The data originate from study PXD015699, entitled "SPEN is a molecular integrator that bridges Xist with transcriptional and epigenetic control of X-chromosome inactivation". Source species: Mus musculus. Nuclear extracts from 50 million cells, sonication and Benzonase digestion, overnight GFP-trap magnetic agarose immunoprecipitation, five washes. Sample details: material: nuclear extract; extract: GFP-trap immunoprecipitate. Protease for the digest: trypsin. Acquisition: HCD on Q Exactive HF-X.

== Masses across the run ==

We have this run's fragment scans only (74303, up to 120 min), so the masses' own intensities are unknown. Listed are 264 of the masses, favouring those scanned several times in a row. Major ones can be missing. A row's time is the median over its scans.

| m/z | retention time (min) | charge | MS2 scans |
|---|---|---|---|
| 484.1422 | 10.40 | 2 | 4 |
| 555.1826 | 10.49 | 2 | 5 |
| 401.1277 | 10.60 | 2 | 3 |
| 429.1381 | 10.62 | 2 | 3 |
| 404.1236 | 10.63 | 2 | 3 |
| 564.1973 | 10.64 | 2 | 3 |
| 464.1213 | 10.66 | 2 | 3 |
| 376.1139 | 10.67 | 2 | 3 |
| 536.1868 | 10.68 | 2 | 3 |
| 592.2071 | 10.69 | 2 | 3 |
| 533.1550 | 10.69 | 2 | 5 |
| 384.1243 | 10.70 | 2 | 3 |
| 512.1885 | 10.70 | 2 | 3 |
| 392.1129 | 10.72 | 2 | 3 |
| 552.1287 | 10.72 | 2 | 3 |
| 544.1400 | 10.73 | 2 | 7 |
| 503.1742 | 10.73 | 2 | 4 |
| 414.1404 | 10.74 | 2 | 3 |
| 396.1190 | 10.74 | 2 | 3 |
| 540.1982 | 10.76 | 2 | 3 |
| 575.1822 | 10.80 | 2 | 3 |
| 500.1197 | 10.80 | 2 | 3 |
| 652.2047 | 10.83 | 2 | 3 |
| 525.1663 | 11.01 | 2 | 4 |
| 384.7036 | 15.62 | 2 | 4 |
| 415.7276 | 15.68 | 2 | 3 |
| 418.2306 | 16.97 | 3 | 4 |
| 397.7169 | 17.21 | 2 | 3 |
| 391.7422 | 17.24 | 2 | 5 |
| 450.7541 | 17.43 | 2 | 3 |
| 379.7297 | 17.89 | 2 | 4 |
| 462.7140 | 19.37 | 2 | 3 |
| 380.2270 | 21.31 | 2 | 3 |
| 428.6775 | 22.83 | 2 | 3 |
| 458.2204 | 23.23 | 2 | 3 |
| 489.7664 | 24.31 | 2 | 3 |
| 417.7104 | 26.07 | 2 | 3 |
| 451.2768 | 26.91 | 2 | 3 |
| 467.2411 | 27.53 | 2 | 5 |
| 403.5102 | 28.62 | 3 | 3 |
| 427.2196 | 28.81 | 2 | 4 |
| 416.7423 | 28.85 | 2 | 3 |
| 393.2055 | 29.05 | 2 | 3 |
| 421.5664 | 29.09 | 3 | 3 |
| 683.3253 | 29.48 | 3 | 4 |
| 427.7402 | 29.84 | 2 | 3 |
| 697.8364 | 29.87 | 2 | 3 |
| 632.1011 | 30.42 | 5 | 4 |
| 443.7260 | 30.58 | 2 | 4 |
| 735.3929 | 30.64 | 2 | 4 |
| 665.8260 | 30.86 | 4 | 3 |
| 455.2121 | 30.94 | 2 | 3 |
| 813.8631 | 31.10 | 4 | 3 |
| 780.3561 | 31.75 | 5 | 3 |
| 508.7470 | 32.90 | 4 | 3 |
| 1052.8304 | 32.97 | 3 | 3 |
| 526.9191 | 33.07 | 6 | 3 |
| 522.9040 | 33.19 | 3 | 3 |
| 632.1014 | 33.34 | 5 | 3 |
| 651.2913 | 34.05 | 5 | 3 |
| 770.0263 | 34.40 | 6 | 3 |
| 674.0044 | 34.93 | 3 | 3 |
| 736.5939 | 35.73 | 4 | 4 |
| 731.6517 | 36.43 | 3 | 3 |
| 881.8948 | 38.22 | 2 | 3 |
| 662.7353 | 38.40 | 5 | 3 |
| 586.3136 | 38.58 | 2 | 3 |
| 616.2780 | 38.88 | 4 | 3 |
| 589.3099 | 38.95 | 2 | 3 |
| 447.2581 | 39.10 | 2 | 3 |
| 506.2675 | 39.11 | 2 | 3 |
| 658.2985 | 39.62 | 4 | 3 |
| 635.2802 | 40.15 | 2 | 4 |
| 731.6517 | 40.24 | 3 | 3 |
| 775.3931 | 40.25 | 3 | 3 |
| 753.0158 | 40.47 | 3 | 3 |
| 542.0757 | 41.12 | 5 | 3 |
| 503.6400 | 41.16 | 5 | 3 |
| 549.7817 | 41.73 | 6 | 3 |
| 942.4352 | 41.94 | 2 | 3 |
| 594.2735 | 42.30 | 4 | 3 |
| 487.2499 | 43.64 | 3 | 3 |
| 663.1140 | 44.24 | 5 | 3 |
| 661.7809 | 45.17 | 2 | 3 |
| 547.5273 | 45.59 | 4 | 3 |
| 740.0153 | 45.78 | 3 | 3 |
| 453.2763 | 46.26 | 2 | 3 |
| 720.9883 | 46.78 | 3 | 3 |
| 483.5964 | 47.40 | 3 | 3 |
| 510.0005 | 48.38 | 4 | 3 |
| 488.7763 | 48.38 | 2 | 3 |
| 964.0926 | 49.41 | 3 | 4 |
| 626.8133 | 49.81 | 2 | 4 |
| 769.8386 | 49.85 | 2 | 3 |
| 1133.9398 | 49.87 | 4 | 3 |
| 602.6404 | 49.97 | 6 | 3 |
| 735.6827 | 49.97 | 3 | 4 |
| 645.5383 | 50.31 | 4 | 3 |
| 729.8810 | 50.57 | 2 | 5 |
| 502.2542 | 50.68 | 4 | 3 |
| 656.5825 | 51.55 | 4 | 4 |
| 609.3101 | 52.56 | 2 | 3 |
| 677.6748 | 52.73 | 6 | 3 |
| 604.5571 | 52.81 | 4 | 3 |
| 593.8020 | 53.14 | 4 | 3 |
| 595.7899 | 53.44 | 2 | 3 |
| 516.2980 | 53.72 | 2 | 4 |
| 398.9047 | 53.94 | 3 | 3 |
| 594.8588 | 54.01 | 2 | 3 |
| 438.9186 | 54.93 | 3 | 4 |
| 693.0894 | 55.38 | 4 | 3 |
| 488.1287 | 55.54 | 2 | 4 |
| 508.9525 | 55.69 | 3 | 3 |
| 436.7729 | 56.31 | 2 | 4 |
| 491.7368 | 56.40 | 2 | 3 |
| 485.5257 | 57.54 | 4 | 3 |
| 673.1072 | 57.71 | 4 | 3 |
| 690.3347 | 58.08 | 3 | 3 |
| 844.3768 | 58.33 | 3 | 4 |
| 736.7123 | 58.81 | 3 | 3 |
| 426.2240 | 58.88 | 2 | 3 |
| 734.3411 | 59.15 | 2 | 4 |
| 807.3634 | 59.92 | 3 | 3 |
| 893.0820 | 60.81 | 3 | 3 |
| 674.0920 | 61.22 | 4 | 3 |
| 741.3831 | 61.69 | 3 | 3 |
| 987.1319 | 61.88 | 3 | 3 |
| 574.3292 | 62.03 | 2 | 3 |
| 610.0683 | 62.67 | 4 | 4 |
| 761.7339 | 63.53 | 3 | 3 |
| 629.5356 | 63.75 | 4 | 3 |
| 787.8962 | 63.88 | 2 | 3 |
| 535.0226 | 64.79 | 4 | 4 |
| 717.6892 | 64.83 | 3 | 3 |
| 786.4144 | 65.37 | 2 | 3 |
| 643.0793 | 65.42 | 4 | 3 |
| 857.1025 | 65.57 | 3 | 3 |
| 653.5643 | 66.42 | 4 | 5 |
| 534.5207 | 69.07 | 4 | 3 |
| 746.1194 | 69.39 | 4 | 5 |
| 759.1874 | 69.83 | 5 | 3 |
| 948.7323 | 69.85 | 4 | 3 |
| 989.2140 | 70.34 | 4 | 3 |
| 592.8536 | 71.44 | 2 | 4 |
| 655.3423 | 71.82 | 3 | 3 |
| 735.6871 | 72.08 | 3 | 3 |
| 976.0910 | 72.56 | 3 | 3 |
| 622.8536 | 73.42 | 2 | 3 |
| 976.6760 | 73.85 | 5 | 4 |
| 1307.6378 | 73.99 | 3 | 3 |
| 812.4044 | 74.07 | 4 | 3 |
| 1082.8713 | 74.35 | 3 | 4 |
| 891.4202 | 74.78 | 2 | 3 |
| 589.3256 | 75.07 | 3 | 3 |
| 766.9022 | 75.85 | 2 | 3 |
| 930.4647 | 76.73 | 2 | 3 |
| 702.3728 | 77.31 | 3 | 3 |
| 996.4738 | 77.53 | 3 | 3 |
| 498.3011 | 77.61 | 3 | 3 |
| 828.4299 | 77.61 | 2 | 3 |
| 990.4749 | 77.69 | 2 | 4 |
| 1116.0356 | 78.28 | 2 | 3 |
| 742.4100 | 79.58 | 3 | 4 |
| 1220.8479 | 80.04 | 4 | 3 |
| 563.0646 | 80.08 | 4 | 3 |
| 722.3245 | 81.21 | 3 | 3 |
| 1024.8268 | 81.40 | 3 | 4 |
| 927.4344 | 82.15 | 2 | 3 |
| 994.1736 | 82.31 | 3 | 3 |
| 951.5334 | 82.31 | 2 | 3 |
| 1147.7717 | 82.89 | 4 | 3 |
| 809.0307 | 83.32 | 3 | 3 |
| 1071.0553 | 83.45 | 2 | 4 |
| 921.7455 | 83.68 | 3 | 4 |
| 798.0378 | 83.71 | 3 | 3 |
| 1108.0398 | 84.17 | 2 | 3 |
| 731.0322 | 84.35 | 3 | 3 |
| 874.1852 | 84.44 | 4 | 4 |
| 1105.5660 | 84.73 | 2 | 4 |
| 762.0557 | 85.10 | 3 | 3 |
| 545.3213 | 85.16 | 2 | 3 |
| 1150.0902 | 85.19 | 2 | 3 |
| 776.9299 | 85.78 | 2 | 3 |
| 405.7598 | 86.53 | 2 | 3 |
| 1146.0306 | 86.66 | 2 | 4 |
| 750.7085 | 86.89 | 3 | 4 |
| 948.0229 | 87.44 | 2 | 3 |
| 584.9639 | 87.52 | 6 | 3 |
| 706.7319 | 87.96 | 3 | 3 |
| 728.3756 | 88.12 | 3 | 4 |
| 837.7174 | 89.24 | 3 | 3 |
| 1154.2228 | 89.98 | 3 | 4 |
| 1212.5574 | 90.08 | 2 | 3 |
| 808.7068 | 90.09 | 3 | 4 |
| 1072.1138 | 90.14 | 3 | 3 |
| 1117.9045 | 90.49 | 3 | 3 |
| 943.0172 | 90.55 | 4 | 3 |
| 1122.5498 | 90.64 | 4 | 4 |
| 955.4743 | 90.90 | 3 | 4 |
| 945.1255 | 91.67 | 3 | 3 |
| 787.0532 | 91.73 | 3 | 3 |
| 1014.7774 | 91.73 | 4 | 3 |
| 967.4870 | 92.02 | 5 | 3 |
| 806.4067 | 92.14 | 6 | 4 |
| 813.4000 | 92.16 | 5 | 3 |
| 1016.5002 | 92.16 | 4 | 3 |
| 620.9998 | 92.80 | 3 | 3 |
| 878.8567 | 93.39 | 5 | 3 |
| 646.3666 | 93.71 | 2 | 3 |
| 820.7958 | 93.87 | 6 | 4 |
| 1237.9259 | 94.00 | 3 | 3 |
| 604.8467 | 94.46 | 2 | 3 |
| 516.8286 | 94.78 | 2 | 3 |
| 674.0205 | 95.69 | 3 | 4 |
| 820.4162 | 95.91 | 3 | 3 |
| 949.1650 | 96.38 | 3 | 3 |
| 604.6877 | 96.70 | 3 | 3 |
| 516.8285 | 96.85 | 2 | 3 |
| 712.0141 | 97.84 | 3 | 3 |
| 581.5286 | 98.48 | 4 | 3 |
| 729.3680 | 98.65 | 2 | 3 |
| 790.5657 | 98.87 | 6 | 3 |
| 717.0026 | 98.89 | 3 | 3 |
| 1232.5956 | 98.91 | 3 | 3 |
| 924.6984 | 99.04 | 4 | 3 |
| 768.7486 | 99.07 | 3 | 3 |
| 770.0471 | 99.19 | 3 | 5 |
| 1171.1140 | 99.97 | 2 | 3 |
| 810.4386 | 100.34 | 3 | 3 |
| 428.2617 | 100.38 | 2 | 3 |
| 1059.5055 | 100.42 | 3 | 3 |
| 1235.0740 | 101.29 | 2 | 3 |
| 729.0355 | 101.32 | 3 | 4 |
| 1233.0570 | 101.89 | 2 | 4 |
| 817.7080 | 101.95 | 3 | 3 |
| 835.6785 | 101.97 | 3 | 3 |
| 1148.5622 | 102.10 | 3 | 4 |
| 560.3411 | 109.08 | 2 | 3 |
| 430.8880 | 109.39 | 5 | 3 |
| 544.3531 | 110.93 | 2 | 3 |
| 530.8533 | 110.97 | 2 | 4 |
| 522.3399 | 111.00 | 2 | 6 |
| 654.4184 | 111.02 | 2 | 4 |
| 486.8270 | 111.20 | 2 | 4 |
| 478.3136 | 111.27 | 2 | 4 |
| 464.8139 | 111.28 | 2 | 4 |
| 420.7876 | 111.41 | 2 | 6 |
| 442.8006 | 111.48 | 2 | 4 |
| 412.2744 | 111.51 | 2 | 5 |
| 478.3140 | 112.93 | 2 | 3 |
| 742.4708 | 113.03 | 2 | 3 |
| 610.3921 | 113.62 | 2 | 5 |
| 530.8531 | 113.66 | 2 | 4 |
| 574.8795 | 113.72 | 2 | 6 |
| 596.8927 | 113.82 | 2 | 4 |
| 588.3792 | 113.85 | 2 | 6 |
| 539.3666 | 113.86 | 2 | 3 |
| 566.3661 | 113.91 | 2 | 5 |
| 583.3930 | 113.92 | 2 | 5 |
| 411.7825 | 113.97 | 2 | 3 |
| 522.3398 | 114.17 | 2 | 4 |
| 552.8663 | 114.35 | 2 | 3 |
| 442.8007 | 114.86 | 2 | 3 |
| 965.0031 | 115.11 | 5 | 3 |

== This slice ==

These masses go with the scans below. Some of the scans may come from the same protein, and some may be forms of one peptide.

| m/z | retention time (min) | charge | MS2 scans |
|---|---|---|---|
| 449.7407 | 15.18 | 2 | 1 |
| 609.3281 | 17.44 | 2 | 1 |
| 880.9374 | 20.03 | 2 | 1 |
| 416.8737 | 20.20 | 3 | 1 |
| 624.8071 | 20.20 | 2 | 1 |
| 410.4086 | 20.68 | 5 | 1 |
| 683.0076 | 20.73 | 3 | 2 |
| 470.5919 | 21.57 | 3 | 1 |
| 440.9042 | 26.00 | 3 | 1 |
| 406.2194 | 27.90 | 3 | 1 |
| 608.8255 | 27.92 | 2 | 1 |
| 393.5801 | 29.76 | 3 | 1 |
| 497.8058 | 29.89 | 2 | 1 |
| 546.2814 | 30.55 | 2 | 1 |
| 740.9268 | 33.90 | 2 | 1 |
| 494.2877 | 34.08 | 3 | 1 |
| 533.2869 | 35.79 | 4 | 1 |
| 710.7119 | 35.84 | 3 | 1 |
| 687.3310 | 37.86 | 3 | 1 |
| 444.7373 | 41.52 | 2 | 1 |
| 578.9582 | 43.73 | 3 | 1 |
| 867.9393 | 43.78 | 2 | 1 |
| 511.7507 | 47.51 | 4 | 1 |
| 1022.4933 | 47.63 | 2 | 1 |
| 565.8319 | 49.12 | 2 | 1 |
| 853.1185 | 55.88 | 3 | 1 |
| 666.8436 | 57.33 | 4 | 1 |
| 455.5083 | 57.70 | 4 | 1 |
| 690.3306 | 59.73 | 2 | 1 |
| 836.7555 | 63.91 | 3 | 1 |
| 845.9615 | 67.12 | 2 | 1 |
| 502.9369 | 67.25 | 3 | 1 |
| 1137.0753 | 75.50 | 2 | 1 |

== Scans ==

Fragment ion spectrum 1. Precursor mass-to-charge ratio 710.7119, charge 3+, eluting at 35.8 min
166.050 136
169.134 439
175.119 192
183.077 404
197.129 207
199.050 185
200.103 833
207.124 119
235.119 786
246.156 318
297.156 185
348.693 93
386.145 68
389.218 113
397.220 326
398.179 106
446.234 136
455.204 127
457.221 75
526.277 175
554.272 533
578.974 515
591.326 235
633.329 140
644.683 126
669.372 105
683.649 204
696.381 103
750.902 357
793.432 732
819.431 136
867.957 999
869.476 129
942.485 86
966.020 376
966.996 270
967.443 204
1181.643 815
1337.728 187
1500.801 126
Fragment ions:
867.957	y15^2+
200.103	b2
1181.643	y10
235.119	int. PH
793.432	y7
554.272	int. PHYGV
169.134	int. PV-28
183.077	b2-17
966.020	y17^2+
750.902	y13^2+
397.220	y7^2+
246.156	y2
591.326	y10^2+
197.129	int. PV
175.119	y1
1337.728	y12
297.156	b3
526.277	int. YKPH
446.234	y4
819.431	y14^2+
455.204	int. PHYG
1500.801	y13
207.124	int. PH-28
389.218	int. PYK
669.372	y12^2+
696.381	y6
348.693	y6^2+
457.221	int. HYGV
First choice: AQPVPHYGVPYKPHIAEAR, probability 0.99
Source protein: Targeting protein for Xklp2 (Tpx2, A2APB8)

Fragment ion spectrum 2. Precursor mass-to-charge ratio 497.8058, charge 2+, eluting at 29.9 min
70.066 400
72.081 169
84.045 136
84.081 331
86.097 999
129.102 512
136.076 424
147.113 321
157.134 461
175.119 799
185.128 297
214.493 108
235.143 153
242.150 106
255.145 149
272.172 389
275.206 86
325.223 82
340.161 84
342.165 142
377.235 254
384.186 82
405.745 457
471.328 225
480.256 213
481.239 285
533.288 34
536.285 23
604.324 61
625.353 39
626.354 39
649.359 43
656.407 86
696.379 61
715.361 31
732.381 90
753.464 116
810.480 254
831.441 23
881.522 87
Fragment ions:
86.097	L/I immonium
129.102	y1-18
157.134	a2
405.745	y8^2+
70.066	P immonium
84.081	K-17 immonium
147.113	y1
185.128	b2
377.235	y7^2+
810.480	y8
471.328	y4
72.081	V immonium
84.045	Q-17 immonium
753.464	y7
242.150	b3
881.522	y9
656.407	y6
275.206	y2
340.161	int. GPGQ
325.223	int. PVK
First choice: LAGPGQPVKK, probability 0.99
Source protein: Targeting protein for Xklp2 (Tpx2, A2APB8)

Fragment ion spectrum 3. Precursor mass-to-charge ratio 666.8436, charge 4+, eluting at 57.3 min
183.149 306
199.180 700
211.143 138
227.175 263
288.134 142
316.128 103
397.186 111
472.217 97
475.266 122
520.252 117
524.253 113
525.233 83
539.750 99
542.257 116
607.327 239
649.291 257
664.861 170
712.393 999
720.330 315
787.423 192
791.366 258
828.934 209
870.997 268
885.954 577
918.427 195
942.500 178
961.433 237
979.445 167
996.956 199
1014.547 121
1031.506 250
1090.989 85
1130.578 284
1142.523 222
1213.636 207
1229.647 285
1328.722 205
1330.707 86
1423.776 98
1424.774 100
Fragment ions:
712.393	y12^2+
720.330	b6
183.149	int. PI-28
1130.578	y20^2+
791.366	b7
649.291	b5
607.327	y10^2+
961.433	b9-18
1142.523	b10
1213.636	y10
787.423	y6
979.445	b9
211.143	int. PI
475.266	y12^3+
1014.547	y8
520.252	b4
1424.774	y12 iso1
1423.776	y12
First choice: RTFDEAASTYVPIAQQVEAFHKR, probability 0.99
Source protein: Targeting protein for Xklp2 (Tpx2, A2APB8)

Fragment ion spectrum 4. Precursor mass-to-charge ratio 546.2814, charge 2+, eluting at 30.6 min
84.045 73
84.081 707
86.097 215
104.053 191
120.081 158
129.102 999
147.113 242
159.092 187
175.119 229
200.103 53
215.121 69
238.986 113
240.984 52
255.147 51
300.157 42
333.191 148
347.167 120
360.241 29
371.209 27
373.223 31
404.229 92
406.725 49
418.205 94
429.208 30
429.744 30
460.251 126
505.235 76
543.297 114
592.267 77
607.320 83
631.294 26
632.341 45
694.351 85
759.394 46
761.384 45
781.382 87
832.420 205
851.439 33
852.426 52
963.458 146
Fragment ions:
129.102	y1-18
84.081	K-17 immonium
147.113	y1
832.420	y7
104.053	M immonium
159.092	W immonium
333.191	y2
963.458	y8
404.229	y3
84.045	E-18 immonium
632.341	y5
761.384	y6
300.157	int. AEV
First choice: KMAEVEAWK, probability 0.99
Source protein: Targeting protein for Xklp2 (Tpx2, A2APB8)
Likely co-fragmented peptide: EFRKPEASSFSTPR, 3+, precursor 546.95. Ions: y1 175.119, y4 460.251, y5 607.320, y6 694.351, y7 781.382, y8 852.426

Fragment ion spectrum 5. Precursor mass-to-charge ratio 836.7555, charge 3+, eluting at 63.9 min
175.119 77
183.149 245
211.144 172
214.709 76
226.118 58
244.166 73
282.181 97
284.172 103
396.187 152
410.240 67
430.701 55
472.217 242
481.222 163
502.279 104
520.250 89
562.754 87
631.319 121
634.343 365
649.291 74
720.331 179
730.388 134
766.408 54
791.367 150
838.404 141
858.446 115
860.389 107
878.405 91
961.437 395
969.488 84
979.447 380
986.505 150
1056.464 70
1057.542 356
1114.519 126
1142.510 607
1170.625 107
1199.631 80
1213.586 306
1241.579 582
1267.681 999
Relative to scan 3, this peptide measures about 156.10 Da lighter. Recurring here: scan 3's b4, b5, b6, b7, b9 and b10. Shifted by that mass, divided by the ion's charge: scan 3's y6 to 631.319 (y5 here), y8 to 858.446 (y7 here), y10 to 1057.542 (y9 here), y12 to 1267.681 (y11 here), y12^2+ to 634.343 (y11^2+ here).
Fragment ions:
1267.681	y11
1142.510	b10
1241.579	b11
961.437	b9-18
979.447	b9
634.343	y11^2+
1057.542	y9
1213.586	a11
183.149	int. PI-28
720.331	b6
211.144	int. PI
481.222	b9-18^2+
396.187	b7^2+
986.505	y8
791.367	b7
730.388	y6
1114.519	a10
631.319	y5
858.446	y7
860.389	b8-18
1170.625	y10
502.279	y4
284.172	y2
282.181	int. PIA
878.405	b8
520.250	b4
562.754	b10-18^2+
649.291	b5
410.240	int. PIAQ
430.701	b8-18^2+
First choice: RTFDEAASTYVPIAQQVEAFHK, probability 0.99
Source protein: Targeting protein for Xklp2 (Tpx2, A2APB8)

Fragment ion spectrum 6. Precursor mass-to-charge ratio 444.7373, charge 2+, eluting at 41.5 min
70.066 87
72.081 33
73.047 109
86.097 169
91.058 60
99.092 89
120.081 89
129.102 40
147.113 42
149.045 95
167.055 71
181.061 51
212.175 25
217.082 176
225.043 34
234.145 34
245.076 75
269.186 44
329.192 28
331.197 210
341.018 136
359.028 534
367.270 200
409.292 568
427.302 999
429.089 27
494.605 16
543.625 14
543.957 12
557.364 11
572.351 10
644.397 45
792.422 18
Fragment ions:
331.197	y3
217.082	a2
86.097	L/I immonium
70.066	P immonium
245.076	b2
644.397	y6
147.113	y1
129.102	y1-18
234.145	y2
557.364	y5
First choice: DESLLPSK, probability 0.99
Source protein: Targeting protein for Xklp2 (Tpx2, A2APB8)

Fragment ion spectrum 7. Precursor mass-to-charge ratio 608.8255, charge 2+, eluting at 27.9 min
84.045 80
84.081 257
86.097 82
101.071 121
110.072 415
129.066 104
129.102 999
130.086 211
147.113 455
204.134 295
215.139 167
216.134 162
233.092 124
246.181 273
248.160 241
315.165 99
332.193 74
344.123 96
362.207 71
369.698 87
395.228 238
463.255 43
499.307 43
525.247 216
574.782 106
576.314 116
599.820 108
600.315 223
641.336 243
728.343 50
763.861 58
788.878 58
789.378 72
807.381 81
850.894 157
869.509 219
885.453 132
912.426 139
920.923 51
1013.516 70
Fragment ions:
129.102	y1-18
147.113	y1
204.134	y2
84.081	K-17 immonium
641.336	b6
600.315	p-17^2+
130.086	y1-17
885.453	b8
101.071	a1
576.314	y5
599.820	p-18^2+
315.165	y3-17
369.698	b7^2+
86.097	L/I immonium
84.045	E-18 immonium
332.193	y3
1013.516	b9
First choice: QRGIGEPFQGK, probability 0.99
Source protein: Targeting protein for Xklp2 (Tpx2, A2APB8)

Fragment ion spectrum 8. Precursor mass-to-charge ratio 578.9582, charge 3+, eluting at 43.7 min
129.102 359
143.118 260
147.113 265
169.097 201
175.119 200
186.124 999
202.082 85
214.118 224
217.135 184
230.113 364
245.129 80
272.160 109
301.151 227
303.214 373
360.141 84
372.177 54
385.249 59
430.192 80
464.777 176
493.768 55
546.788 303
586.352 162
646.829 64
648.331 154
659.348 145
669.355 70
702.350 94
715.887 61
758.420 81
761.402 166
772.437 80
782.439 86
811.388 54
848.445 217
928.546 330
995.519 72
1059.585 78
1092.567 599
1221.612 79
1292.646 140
Fragment ions:
186.124	a2
1092.567	y9
303.214	y2
230.113	int. TQ
546.788	y9^2+
301.151	int. TQA
214.118	b2
848.445	y7
175.119	y1
217.135	int. PF-28
648.331	y5
1292.646	y11
430.192	int. TQAE
245.129	int. PF
1221.612	y10
995.519	y8
646.829	y11^2+
First choice: NVTQAEPFSLETDKR, probability 0.99
Source protein: Targeting protein for Xklp2 (Tpx2, A2APB8)

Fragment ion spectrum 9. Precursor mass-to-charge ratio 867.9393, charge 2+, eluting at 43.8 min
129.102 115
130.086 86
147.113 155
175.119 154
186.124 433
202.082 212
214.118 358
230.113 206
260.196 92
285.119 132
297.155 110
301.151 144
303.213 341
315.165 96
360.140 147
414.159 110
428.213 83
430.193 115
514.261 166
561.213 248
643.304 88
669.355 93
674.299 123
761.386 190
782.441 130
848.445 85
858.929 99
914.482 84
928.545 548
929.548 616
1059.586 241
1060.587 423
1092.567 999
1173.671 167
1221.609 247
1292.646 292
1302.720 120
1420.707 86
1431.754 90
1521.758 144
The same neutral mass as scan 8, at another charge and at about the same time. Recurring here: scan 8's b2, y1, y2, y7, y9, y10 and y11.
Fragment ions:
1092.567	y9
186.124	a2
214.118	b2
303.213	y2
1292.646	y11
1221.609	y10
230.113	int. TQ
761.386	y13^2+
514.261	b5
175.119	y1
1521.758	y13
301.151	int. TQA
430.193	int. TQAE
297.155	b3-18
858.929	p-18^2+
315.165	b3
643.304	b6
1420.707	y12
848.445	y7
First choice: NVTQAEPFSLETDKR, probability 0.99
Source protein: Targeting protein for Xklp2 (Tpx2, A2APB8)

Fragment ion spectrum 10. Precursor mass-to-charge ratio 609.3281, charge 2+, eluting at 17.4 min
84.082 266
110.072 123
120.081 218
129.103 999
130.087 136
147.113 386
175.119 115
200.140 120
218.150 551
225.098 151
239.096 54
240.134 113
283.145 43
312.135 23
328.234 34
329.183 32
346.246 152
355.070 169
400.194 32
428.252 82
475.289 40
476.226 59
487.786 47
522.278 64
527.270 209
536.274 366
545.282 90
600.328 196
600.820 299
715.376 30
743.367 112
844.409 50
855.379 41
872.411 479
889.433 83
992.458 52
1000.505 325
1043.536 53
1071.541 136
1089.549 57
Fragment ions:
129.103	y1-18
218.150	y2
872.411	b7
147.113	y1
536.274	b9^2+
1000.505	b8
600.820	p-17^2+
84.082	K-17 immonium
527.270	b9-18^2+
600.328	p-18^2+
346.246	y3
130.087	y1-17
1071.541	b9
200.140	y2-18
743.367	b6
487.786	y8^2+
855.379	b7-17
475.289	y4
328.234	y3-18
400.194	b3
329.183	int. EKA
715.376	a6
First choice: NERETLEKAK, probability 0.99
Source protein: Targeting protein for Xklp2 (Tpx2, A2APB8)

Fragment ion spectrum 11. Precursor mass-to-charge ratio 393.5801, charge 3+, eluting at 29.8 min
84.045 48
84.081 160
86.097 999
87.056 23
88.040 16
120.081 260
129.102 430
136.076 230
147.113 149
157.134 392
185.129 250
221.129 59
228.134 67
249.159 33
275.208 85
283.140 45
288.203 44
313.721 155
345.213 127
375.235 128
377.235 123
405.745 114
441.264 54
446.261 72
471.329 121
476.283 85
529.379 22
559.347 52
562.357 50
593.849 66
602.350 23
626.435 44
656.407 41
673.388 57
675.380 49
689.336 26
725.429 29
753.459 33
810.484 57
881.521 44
Compared with scan 2, this peptide measures about 184.12 Da heavier. Shared peaks include scan 2's y2, y4, y6, y7, y7^2+, y8, y8^2+ and y9.
Fragment ions:
86.097	L/I immonium
129.102	y1-18
157.134	a2
185.129	b2
84.081	K-17 immonium
147.113	y1
377.235	y7^2+
471.329	y4
405.745	y8^2+
275.208	y2
810.484	y8
441.264	y9^2+
84.045	Q-17 immonium
283.140	int. PGQ
881.521	y9
656.407	y6
753.459	y7
First choice: LALAGPGQPVKK, probability 0.99
Source protein: Targeting protein for Xklp2 (Tpx2, A2APB8)

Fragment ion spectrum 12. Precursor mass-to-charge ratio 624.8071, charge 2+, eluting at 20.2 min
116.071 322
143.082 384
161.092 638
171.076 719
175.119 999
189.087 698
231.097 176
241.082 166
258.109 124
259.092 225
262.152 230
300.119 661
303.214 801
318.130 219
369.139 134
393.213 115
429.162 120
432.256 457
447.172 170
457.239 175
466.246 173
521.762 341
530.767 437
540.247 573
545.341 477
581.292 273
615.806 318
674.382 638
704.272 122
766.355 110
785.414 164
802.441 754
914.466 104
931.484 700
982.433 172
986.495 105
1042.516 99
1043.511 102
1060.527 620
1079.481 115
Fragment ions:
175.119	y1
303.214	y2
802.441	y6
171.076	b2-18
931.484	y7
189.087	b2
300.119	b3-18
161.092	a2
674.382	y5
1060.527	y8
545.341	y4
432.256	y3
530.767	y8^2+
521.762	y8-18^2+
615.806	p-18^2+
581.292	y9^2+
259.092	int. EE
318.130	b3
231.097	int. TE
457.239	y7-18^2+
466.246	y7^2+
447.172	b4
241.082	int. EE-18
785.414	y6-17
258.109	int. EQ
704.272	b6
429.162	b4-18
393.213	y6-17^2+
1043.511	y8-18 iso1
1042.516	y8-18
First choice: STEEQEIEKR, probability 0.99
Source protein: Targeting protein for Xklp2 (Tpx2, A2APB8)

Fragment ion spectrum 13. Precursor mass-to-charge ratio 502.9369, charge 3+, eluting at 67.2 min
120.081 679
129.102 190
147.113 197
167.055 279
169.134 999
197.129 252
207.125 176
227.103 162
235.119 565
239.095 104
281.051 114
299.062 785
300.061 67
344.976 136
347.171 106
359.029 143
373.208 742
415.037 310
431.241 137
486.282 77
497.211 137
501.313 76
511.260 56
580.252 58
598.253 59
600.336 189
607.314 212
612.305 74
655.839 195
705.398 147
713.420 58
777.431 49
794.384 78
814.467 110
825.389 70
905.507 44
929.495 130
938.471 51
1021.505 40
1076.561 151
Fragment ions:
169.134	a2
373.208	y3
120.081	F immonium
235.119	int. PH
197.129	b2
607.314	y10^2+
147.113	y1
655.839	y11^2+
129.102	y1-18
600.336	y5
207.125	int. PH-28
227.103	int. PE
1076.561	y9
497.211	int. PHFD
431.241	b4
929.495	y8
814.467	y7
347.171	b6^2+
794.384	b7
713.420	y6
511.260	b9^2+
1021.505	b9
First choice: PVPHFDTINLPEK, probability 0.99
Source protein: Targeting protein for Xklp2 (Tpx2, A2APB8)

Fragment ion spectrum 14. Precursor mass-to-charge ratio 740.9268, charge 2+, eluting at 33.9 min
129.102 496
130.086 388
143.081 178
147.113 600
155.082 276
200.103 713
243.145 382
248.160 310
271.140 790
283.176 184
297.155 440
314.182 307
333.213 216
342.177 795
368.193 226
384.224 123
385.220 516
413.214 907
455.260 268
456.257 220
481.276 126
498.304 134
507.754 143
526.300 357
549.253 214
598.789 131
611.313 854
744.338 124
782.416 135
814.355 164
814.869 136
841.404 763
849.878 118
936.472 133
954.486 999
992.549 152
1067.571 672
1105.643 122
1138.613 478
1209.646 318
Fragment ions:
147.113	y1
129.102	y1-18
130.086	y1-17
248.160	y2
456.257	b4
992.549	b9
782.416	b7
1105.643	b10
First choice: IARDPQTPILQTK, probability 0.90
Source protein: Targeting protein for Xklp2 (Tpx2, A2APB8)

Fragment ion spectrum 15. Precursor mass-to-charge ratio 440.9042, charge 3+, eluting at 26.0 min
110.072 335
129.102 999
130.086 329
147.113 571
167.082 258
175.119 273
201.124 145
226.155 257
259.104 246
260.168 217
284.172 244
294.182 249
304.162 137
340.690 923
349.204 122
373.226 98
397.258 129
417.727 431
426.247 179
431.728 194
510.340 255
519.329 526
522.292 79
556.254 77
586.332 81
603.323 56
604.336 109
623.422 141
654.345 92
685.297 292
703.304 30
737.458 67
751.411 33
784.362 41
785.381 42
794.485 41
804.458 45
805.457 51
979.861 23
Fragment ions:
129.102	y1-18
147.113	y1
519.329	y4
130.086	y1-17
685.297	b6-18
294.182	y2
260.168	y4^2+
373.226	int. PKF
522.292	y9-17^2+
556.254	b5-18
804.458	y7
784.362	b7-18
703.304	b6
First choice: EMQKGEVPKFK, probability 0.95
Source protein: Targeting protein for Xklp2 (Tpx2, A2APB8)

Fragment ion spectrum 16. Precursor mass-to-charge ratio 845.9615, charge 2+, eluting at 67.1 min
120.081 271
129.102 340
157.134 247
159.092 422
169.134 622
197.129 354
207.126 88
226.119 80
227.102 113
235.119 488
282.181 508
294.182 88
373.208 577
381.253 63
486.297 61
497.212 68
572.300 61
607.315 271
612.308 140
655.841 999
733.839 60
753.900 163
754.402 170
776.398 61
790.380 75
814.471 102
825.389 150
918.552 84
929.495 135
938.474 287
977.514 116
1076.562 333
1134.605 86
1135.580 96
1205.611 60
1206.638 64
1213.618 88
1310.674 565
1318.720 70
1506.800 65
Relative to scan 13, the neutral mass is about 184.12 Da heavier. Shared peaks include scan 13's y3, y7, y8, y9, y10^2+ and y11^2+. Moved by the same mass: scan 13's b2 to 381.253 (b4 here).
Fragment ions:
655.841	y11^2+
169.134	int. PV-28
373.208	y3
1310.674	y11
282.181	b3
235.119	int. PH
197.129	int. PV
129.102	y1-18
1076.562	y9
607.315	y10^2+
120.081	F immonium
157.134	a2
754.402	y13^2+ iso1
753.900	y13^2+
929.495	y8
227.102	int. PE
814.471	y7
207.126	int. PH-28
294.182	int. PVP
1213.618	y10
1318.720	b12
497.212	int. PHFD
1506.800	y13
381.253	b4
486.297	y4
First choice: ALPVPHFDTINLPEK, probability 0.99
Source protein: Targeting protein for Xklp2 (Tpx2, A2APB8)

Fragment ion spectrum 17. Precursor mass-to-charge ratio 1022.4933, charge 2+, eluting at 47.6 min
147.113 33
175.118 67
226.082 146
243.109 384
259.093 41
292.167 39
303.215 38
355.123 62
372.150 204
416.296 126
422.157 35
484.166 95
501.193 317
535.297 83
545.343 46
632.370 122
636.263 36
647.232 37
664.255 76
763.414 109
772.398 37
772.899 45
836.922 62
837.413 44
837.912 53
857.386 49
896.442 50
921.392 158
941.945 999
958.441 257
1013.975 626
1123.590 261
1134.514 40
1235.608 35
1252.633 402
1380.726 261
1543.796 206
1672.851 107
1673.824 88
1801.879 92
Fragment ions:
1013.975	p-17^2+
1252.633	y10
243.109	b2
501.193	b4
1380.726	y11
1123.590	y9
1543.796	y12
372.150	b3
921.392	b7
226.082	b2-17
416.296	y3
632.370	y5
763.414	y6
1672.851	y13
484.166	b4-17
1801.879	y14
664.255	b5
355.123	b3-17
836.922	y13^2+
545.343	y4
772.899	y12^2+ iso1
259.093	int. EE
1134.514	b9
292.167	int. YK
303.215	y2
647.232	b5-17
772.398	y12^2+
636.263	a5
1235.608	y10-17
422.157	int. EEY
147.113	y1
First choice: NQEEYKEVNFMSELRK, probability 0.99
Source protein: Targeting protein for Xklp2 (Tpx2, A2APB8)

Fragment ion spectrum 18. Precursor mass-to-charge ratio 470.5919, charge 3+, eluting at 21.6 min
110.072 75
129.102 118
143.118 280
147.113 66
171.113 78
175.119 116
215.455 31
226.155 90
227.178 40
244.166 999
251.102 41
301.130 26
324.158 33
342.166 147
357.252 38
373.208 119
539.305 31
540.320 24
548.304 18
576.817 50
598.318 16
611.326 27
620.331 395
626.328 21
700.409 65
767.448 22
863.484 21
Fragment ions:
620.331	y11^2+
143.118	a2
175.119	y1
171.113	b2
576.817	y10^2+
539.305	y4-17
611.326	y11-18^2+
863.484	y7-17
548.304	y9^2+
First choice: AVSGNTPVQPQRR, probability 0.90
Source protein: Targeting protein for Xklp2 (Tpx2, A2APB8)

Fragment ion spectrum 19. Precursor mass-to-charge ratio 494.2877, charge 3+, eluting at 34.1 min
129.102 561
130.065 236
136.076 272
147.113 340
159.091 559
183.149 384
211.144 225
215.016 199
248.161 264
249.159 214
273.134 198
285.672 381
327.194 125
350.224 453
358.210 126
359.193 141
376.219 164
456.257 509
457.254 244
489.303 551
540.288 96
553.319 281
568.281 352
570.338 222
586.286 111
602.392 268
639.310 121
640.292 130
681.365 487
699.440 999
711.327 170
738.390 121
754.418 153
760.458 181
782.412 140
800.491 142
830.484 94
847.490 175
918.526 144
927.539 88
The same neutral mass as scan 14, in a different charge state and at about the same time. Recurring here: scan 14's b4, b7, y1 and y2.
Fragment ions:
699.440	y6
129.102	y1-18
489.303	y4
456.257	b4
681.365	b6
350.224	y6^2+
183.149	int. PI-28
147.113	y1
602.392	y5
248.161	y2
211.144	int. PI
376.219	y3
754.418	a7
800.491	y7
359.193	y3-17
782.412	b7
358.210	y3-18
First choice: IARDPQTPILQTK, probability 0.99
Source protein: Targeting protein for Xklp2 (Tpx2, A2APB8)

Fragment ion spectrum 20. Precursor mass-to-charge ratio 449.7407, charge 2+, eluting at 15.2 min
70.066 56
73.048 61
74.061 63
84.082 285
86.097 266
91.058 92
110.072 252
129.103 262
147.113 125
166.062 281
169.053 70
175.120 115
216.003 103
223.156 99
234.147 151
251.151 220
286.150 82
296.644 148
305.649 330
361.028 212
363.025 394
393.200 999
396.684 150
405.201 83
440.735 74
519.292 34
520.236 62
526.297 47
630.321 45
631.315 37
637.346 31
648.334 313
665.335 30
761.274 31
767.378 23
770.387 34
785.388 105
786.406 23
Fragment ions:
393.200	y6^2+
648.334	y5
84.082	K-17 immonium
86.097	L/I immonium
129.103	y1-18
110.072	H immonium
251.151	b2
234.147	y2
147.113	y1
785.388	y6
223.156	a2
286.150	int. ER
440.735	p-18^2+
630.321	y5-18
519.292	y4
637.346	a5
665.335	b5
767.378	y6-18
First choice: IHERESK, probability 0.99
Source protein: Targeting protein for Xklp2 (Tpx2, A2APB8)

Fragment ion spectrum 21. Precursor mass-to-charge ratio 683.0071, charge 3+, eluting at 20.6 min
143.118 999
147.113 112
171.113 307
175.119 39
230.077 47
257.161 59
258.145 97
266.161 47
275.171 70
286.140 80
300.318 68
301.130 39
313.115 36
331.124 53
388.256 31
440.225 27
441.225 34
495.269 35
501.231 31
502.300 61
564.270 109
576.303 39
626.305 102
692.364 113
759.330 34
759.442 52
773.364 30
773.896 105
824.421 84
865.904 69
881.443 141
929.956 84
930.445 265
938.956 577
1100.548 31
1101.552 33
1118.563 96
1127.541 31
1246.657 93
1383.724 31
Fragment ions:
143.118	a2
938.956	y15^2+
171.113	b2
930.445	y15-17^2+
881.443	y14^2+
692.364	y11^2+
147.113	y1
773.896	y12^2+
626.305	y15^3+
258.145	a3
1118.563	y9
1246.657	y10
824.421	y13^2+
929.956	y15-18^2+
286.140	b3
275.171	y2
502.300	y4
257.161	y2-18
331.124	int. DNT
759.442	y6
230.077	int. DN
266.161	int. HK
301.130	int. YH
313.115	int. DNT-18
495.269	y8^2+
1101.552	y9-17
388.256	y3
1100.548	y9-18
1383.724	y11
501.231	b5
773.364	b13^2+
First choice: AVDNTYHKETEKENLQK, probability 0.99
Source protein: Targeting protein for Xklp2 (Tpx2, A2APB8)

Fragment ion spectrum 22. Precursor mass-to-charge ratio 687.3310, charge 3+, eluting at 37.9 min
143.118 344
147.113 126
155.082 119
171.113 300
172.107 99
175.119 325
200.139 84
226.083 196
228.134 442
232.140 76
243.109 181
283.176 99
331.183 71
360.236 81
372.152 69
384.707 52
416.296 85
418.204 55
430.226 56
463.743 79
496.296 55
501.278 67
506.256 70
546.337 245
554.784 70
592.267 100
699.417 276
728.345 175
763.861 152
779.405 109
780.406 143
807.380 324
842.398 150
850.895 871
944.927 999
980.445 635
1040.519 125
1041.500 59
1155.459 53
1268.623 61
Relative to scan 17, the neutral mass is about 16.00 Da heavier. The peaks in common include that scan's b2, b3, y1 and y3. Shifted by that mass, divided by the ion's charge: that scan's y6 to 779.405, y10 to 1268.623, y12^2+ to 780.406.
Fragment ions:
226.083	b2-17
243.109	b2
780.406	y12^2+
147.113	y1
1040.519	y8
779.405	y6
416.296	y3
200.139	y3-17^2+
463.743	y7^2+
372.152	b3
1268.623	y10
First choice: NQEEYKEVNFM[Oxidation]SELRK, probability 0.99
Source protein: Targeting protein for Xklp2 (Tpx2, A2APB8)

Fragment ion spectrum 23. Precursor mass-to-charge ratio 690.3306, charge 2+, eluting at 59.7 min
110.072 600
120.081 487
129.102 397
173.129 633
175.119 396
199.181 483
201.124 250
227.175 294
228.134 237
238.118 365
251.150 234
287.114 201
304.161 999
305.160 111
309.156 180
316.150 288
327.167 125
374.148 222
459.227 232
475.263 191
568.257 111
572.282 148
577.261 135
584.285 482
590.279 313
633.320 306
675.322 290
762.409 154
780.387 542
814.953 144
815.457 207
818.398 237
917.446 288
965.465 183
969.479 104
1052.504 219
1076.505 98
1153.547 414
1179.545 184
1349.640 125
Fragment ions:
304.161	y2
173.129	a2
110.072	H immonium
780.387	y6
120.081	F immonium
175.119	y1
590.279	y9^2+
633.320	y5
316.150	b3
917.446	y7
201.124	b2
459.227	y7^2+
1179.545	y9
1076.505	b9
First choice: TVDFHFLTDER, probability 0.99
Source protein: Targeting protein for Xklp2 (Tpx2, A2APB8)
Likely co-fragmented peptide: LLTSFEVDSVNR, 2+, precursor 690.36. Ions: b2 227.175, y4 475.263, y7 818.398, y8 965.465, y9 1052.504, y10 1153.547

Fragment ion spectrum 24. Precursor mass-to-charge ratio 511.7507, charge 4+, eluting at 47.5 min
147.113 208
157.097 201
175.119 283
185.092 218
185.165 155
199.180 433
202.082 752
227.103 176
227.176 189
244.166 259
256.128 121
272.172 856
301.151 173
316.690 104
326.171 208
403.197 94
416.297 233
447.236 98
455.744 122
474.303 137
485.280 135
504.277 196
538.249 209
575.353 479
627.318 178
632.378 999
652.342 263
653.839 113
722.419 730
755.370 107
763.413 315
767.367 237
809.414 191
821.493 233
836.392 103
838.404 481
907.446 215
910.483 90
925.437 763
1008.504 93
Same neutral mass as scan 17, at another charge and at about the same time. The peaks in common include that scan's y1, y3, y5 and y6.
Fragment ions:
632.378	y5
763.413	y6
416.297	y3
147.113	y1
455.744	y7^2+
316.690	y5^2+
447.236	y7-17^2+
910.483	y7
First choice: NQEEYKEVNFMSELRK, probability 0.90
Source protein: Targeting protein for Xklp2 (Tpx2, A2APB8)
Likely co-fragmented peptide: SNVFTVVTR, 2+, precursor 511.79. Ions: y1 175.119, b2 202.082, b3 301.151, y4 474.303, y5 575.353, y6 722.419, y7 821.493

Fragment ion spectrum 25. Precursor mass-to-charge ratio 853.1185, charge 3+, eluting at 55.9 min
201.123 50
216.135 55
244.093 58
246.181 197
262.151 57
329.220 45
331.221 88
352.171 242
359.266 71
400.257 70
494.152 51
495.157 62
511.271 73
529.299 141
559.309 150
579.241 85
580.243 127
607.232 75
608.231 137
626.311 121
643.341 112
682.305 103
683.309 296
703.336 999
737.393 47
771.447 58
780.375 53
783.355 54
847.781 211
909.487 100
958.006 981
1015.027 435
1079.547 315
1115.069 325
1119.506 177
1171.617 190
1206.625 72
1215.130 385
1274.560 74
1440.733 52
Fragment ions:
958.006	y17^2+
1015.027	y18^2+
1215.130	y22^2+
1115.069	y20^2+
1079.547	y19^2+
1171.617	y21^2+
559.309	y9^2+
529.299	b5
626.311	b6-17
643.341	b6
909.487	y16^2+
331.221	y2
1206.625	y22-17^2+
400.257	b4
244.093	int. EN
216.135	b2
1440.733	b14
201.123	int. SL
737.393	y12^2+
329.220	b3
First choice: KSLAENPSGSLVQEPFQLATERR, probability 0.90
Source protein: Targeting protein for Xklp2 (Tpx2, A2APB8)

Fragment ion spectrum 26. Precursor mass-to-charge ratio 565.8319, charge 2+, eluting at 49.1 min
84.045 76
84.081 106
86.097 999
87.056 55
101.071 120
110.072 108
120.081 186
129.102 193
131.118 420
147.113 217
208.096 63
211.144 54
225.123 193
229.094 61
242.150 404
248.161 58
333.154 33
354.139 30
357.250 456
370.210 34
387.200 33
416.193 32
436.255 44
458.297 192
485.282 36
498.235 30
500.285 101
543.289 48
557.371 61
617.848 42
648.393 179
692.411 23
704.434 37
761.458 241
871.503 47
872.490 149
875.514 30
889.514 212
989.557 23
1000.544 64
Fragment ions:
86.097	L/I immonium
357.250	y3
242.150	b2
761.458	y7
147.113	y1
889.514	y8
129.102	y1-18
225.123	b2-17
458.297	y4
120.081	F immonium
872.490	y8-17
101.071	Q immonium
84.081	K-17 immonium
500.285	y9-18^2+
84.045	Q-17 immonium
1000.544	y9-17
557.371	y5
211.144	int. PL
871.503	y8-18
436.255	y8-18^2+
704.434	y6
370.210	b3
333.154	int. QGF
First choice: LQQGFVTPLK, probability 0.99
Source protein: Targeting protein for Xklp2 (Tpx2, A2APB8)

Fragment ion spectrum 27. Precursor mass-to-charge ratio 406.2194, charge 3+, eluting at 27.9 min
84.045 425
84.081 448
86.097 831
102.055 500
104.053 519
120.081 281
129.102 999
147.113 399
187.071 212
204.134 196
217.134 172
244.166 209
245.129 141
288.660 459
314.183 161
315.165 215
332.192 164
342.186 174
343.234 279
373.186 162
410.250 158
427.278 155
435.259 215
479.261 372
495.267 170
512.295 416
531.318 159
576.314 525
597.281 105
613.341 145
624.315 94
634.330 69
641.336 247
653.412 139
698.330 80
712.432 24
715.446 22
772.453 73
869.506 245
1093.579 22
Same neutral mass as scan 7, at another charge and at about the same time. The peaks in common include scan 7's b6, y1, y2, y3 and y5.
Fragment ions:
129.102	y1-18
86.097	L/I immonium
576.314	y5
102.055	E immonium
288.660	y5^2+
84.081	K-17 immonium
84.045	E-18 immonium
512.295	b5
147.113	y1
479.261	y4
120.081	F immonium
641.336	b6
315.165	y3-17
187.071	int. GE
204.134	y2
342.186	b3
217.134	int. PF-28
495.267	b5-17
332.192	y3
373.186	int. PFQ
314.183	y3-18
613.341	a6
245.129	int. PF
624.315	b6-17
First choice: QRGIGEPFQGK, probability 0.99
Source protein: Targeting protein for Xklp2 (Tpx2, A2APB8)

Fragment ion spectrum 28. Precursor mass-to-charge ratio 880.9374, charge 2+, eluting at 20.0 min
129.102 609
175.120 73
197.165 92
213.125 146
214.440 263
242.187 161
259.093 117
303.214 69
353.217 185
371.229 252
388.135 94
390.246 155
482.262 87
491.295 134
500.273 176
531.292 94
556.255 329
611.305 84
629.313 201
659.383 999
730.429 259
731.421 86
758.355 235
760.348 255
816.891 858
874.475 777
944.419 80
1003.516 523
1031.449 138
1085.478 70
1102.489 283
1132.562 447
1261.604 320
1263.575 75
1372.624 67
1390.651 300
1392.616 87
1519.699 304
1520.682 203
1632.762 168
Fragment ions:
659.383	y6
816.891	y15^2+
874.475	y9
129.102	y1-18
1003.516	y10
1132.562	y11
1261.604	y12
1519.699	y14
1390.651	y13
1102.489	b10
730.429	y7
760.348	y14^2+
371.229	b3
758.355	b6
629.313	b5
353.217	b3-18
500.273	b4
1632.762	y15
242.187	b2
390.246	y3
1031.449	b9
491.295	y4
259.093	int. EE
388.135	int. EEE
482.262	b4-18
611.305	b5-18
944.419	b8
1085.478	b10-17
303.214	y2
1372.624	y13-18
First choice: KLEEEEEGSAPATSRK, probability 0.99
Source protein: Targeting protein for Xklp2 (Tpx2, A2APB8)

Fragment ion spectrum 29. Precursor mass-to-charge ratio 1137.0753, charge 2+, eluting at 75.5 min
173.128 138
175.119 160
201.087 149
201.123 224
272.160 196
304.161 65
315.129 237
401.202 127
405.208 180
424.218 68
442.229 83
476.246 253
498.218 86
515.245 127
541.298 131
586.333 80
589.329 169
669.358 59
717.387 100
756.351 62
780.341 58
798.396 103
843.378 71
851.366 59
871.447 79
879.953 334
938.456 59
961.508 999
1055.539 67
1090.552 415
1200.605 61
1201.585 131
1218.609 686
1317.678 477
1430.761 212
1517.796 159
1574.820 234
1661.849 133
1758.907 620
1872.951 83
Fragment ions:
961.508	y8
1218.609	y10
1758.907	y16
1317.678	y11
1090.552	y9
879.953	y16^2+
476.246	y4
315.129	int. AEN
1574.820	y14
201.123	b2
1430.761	y12
272.160	b3
405.208	y3
589.329	y5
175.119	y1
1517.796	y13
201.087	int. AE
173.128	a2
1661.849	y15
541.298	int. PSGSLV
1201.585	y10-17
515.245	b5
401.202	b4
717.387	y6
498.218	b5-17
442.229	int. PSGSL
1872.951	y17
871.447	y16-17^2+
843.378	b9
1055.539	b11
304.161	y2
756.351	b8
1200.605	y10-18
938.456	b10-18
First choice: SLAENPSGSLVQEPFQLATER, probability 0.99
Source protein: Targeting protein for Xklp2 (Tpx2, A2APB8)

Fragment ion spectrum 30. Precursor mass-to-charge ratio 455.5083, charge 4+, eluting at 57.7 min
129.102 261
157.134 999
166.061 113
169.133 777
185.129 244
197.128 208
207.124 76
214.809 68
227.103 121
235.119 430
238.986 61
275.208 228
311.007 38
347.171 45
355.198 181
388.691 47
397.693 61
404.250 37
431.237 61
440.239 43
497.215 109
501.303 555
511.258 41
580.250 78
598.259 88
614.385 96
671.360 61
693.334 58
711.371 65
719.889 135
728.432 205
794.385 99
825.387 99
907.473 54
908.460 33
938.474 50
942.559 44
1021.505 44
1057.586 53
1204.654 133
Against scan 16, this peptide measures about 128.10 Da heavier. Moved by the same mass: that scan's y3 to 501.303 (y4 here), y4 to 614.385 (y5 here), y7 to 942.559 (y8 here), y8 to 1057.586 (y9 here), y9 to 1204.654 (y10 here).
Fragment ions:
157.134	a2
169.133	int. PV-28
501.303	y4
235.119	int. PH
129.102	y1-18
185.129	b2
275.208	y2
197.128	int. PV
728.432	y6
355.198	int. PEK
719.889	y12^2+
1204.654	y10
227.103	int. PE
497.215	int. PHFD
614.385	y5
598.259	int. PHFDT
207.124	int. PH-28
711.371	y12-17^2+
671.360	y11^2+
431.237	int. PVPH
693.334	int. PVPHFD
1057.586	y9
942.559	y8
404.250	y3
First choice: ALPVPHFDTINLPEKK, probability 0.99
Source protein: Targeting protein for Xklp2 (Tpx2, A2APB8)

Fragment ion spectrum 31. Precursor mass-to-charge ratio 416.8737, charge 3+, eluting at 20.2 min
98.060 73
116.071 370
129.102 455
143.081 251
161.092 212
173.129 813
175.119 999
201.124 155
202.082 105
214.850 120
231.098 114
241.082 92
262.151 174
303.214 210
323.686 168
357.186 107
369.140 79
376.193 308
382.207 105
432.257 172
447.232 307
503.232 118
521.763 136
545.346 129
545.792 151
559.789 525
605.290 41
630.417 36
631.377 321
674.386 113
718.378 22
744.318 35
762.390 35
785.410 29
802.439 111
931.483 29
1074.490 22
Same neutral mass as scan 12, in a different charge state and at about the same time. Shared peaks include scan 12's y1, y2, y3, y4, y5, y6 and y7.
Fragment ions:
175.119	y1
161.092	a2
303.214	y2
432.257	y3
521.763	y8-18^2+
545.346	y4
674.386	y5
802.439	y6
785.410	y6-17
931.483	y7
1074.490	b9
First choice: STEEQEIEKR, probability 0.99
Source protein: Targeting protein for Xklp2 (Tpx2, A2APB8)

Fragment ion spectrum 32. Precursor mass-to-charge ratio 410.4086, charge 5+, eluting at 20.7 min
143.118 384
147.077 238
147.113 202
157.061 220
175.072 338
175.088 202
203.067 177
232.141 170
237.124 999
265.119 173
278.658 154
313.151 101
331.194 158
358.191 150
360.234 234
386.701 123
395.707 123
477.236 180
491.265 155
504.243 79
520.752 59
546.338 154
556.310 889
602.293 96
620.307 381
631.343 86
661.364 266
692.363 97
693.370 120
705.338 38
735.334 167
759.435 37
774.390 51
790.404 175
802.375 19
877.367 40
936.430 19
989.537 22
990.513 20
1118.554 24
Fragment ions:
143.118	a2
147.113	y1
692.363	y11^2+
631.343	y5
520.752	b9-18^2+
759.435	y6
1118.554	y9
989.537	y8
First choice: AVDNTYHKETEKENLQK with an M+1 precursor, probability 0.90
Source protein: Targeting protein for Xklp2 (Tpx2, A2APB8)

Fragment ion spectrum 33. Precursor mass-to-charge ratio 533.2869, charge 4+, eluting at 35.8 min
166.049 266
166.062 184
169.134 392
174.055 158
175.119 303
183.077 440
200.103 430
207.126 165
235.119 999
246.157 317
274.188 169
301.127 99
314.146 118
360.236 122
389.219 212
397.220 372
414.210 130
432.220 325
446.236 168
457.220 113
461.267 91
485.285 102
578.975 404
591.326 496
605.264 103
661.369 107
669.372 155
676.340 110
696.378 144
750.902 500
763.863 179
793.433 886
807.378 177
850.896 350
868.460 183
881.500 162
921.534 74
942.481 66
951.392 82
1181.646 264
The same neutral mass as scan 1, in a different charge state and at about the same time. Recurring here: scan 1's y4, y6, y7, y7^2+, y10, y10^2+, y12^2+ and y13^2+.
Fragment ions:
235.119	int. PH
793.433	y7
750.902	y13^2+
591.326	y10^2+
183.077	b2-17
200.103	b2
578.975	y15^3+
397.220	y7^2+
246.157	y2
175.119	y1
1181.646	y10
389.219	int. PYK
446.236	y4
207.126	int. PH-28
669.372	y12^2+
696.378	y6
457.220	int. HYGV
461.267	y8^2+
921.534	y8
First choice: AQPVPHYGVPYKPHIAEAR, probability 0.99
Source protein: Targeting protein for Xklp2 (Tpx2, A2APB8)

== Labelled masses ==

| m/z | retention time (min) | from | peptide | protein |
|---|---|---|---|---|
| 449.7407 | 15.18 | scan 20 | IHERESK | Tpx2 |
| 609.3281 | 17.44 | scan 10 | NERETLEKAK | Tpx2 |
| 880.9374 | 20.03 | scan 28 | KLEEEEEGSAPATSRK | Tpx2 |
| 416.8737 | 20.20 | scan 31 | STEEQEIEKR | Tpx2 |
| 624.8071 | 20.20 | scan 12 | STEEQEIEKR | Tpx2 |
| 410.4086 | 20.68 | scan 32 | AVDNTYHKETEKENLQK with an M+1 precursor | Tpx2 |
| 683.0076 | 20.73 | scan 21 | AVDNTYHKETEKENLQK | Tpx2 |
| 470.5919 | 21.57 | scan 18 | AVSGNTPVQPQRR | Tpx2 |
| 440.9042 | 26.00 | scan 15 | EMQKGEVPKFK | Tpx2 |
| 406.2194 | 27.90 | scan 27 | QRGIGEPFQGK | Tpx2 |
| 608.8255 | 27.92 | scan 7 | QRGIGEPFQGK | Tpx2 |
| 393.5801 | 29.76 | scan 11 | LALAGPGQPVKK | Tpx2 |
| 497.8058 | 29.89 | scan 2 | LAGPGQPVKK | Tpx2 |
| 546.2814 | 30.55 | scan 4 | KMAEVEAWK | Tpx2 |
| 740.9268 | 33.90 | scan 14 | IARDPQTPILQTK | Tpx2 |
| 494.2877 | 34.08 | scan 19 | IARDPQTPILQTK | Tpx2 |
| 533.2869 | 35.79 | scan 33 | AQPVPHYGVPYKPHIAEAR | Tpx2 |
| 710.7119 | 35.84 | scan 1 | AQPVPHYGVPYKPHIAEAR | Tpx2 |
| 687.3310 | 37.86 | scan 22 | NQEEYKEVNFM[Oxidation]SELRK | Tpx2 |
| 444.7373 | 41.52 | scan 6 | DESLLPSK | Tpx2 |
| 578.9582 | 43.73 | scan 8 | NVTQAEPFSLETDKR | Tpx2 |
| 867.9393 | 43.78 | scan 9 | NVTQAEPFSLETDKR | Tpx2 |
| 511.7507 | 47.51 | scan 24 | NQEEYKEVNFMSELRK | Tpx2 |
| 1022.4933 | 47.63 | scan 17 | NQEEYKEVNFMSELRK | Tpx2 |
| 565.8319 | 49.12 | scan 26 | LQQGFVTPLK | Tpx2 |
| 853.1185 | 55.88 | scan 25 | KSLAENPSGSLVQEPFQLATERR | Tpx2 |
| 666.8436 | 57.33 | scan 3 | RTFDEAASTYVPIAQQVEAFHKR | Tpx2 |
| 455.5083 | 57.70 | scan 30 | ALPVPHFDTINLPEKK | Tpx2 |
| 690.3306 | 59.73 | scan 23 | TVDFHFLTDER | Tpx2 |
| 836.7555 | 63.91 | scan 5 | RTFDEAASTYVPIAQQVEAFHK | Tpx2 |
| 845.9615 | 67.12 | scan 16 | ALPVPHFDTINLPEK | Tpx2 |
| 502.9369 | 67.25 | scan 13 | PVPHFDTINLPEK | Tpx2 |
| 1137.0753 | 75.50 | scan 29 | SLAENPSGSLVQEPFQLATER | Tpx2 |

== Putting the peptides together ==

- Scans 1, 2, 3, 4, 5, 6, 7, 8, 9, 10, 11, 12, 13, 14, 15, 16, 17, 18, 19, 20, 21, 22, 23, 24, 25, 26, 27, 28, 29, 30, 31, 32 and 33: 25 peptides of Targeting protein for Xklp2 (Tpx2, A2APB8). These scans cover residues 48-58, 66-92, 108-120, 168-193, 211-220, 240-251, 259-269, 276-291, 317-339, 351-358, 363-375, 441-447, 512-530, 556-582, 585-599, 644-666 and 676-684 of its 745 residues.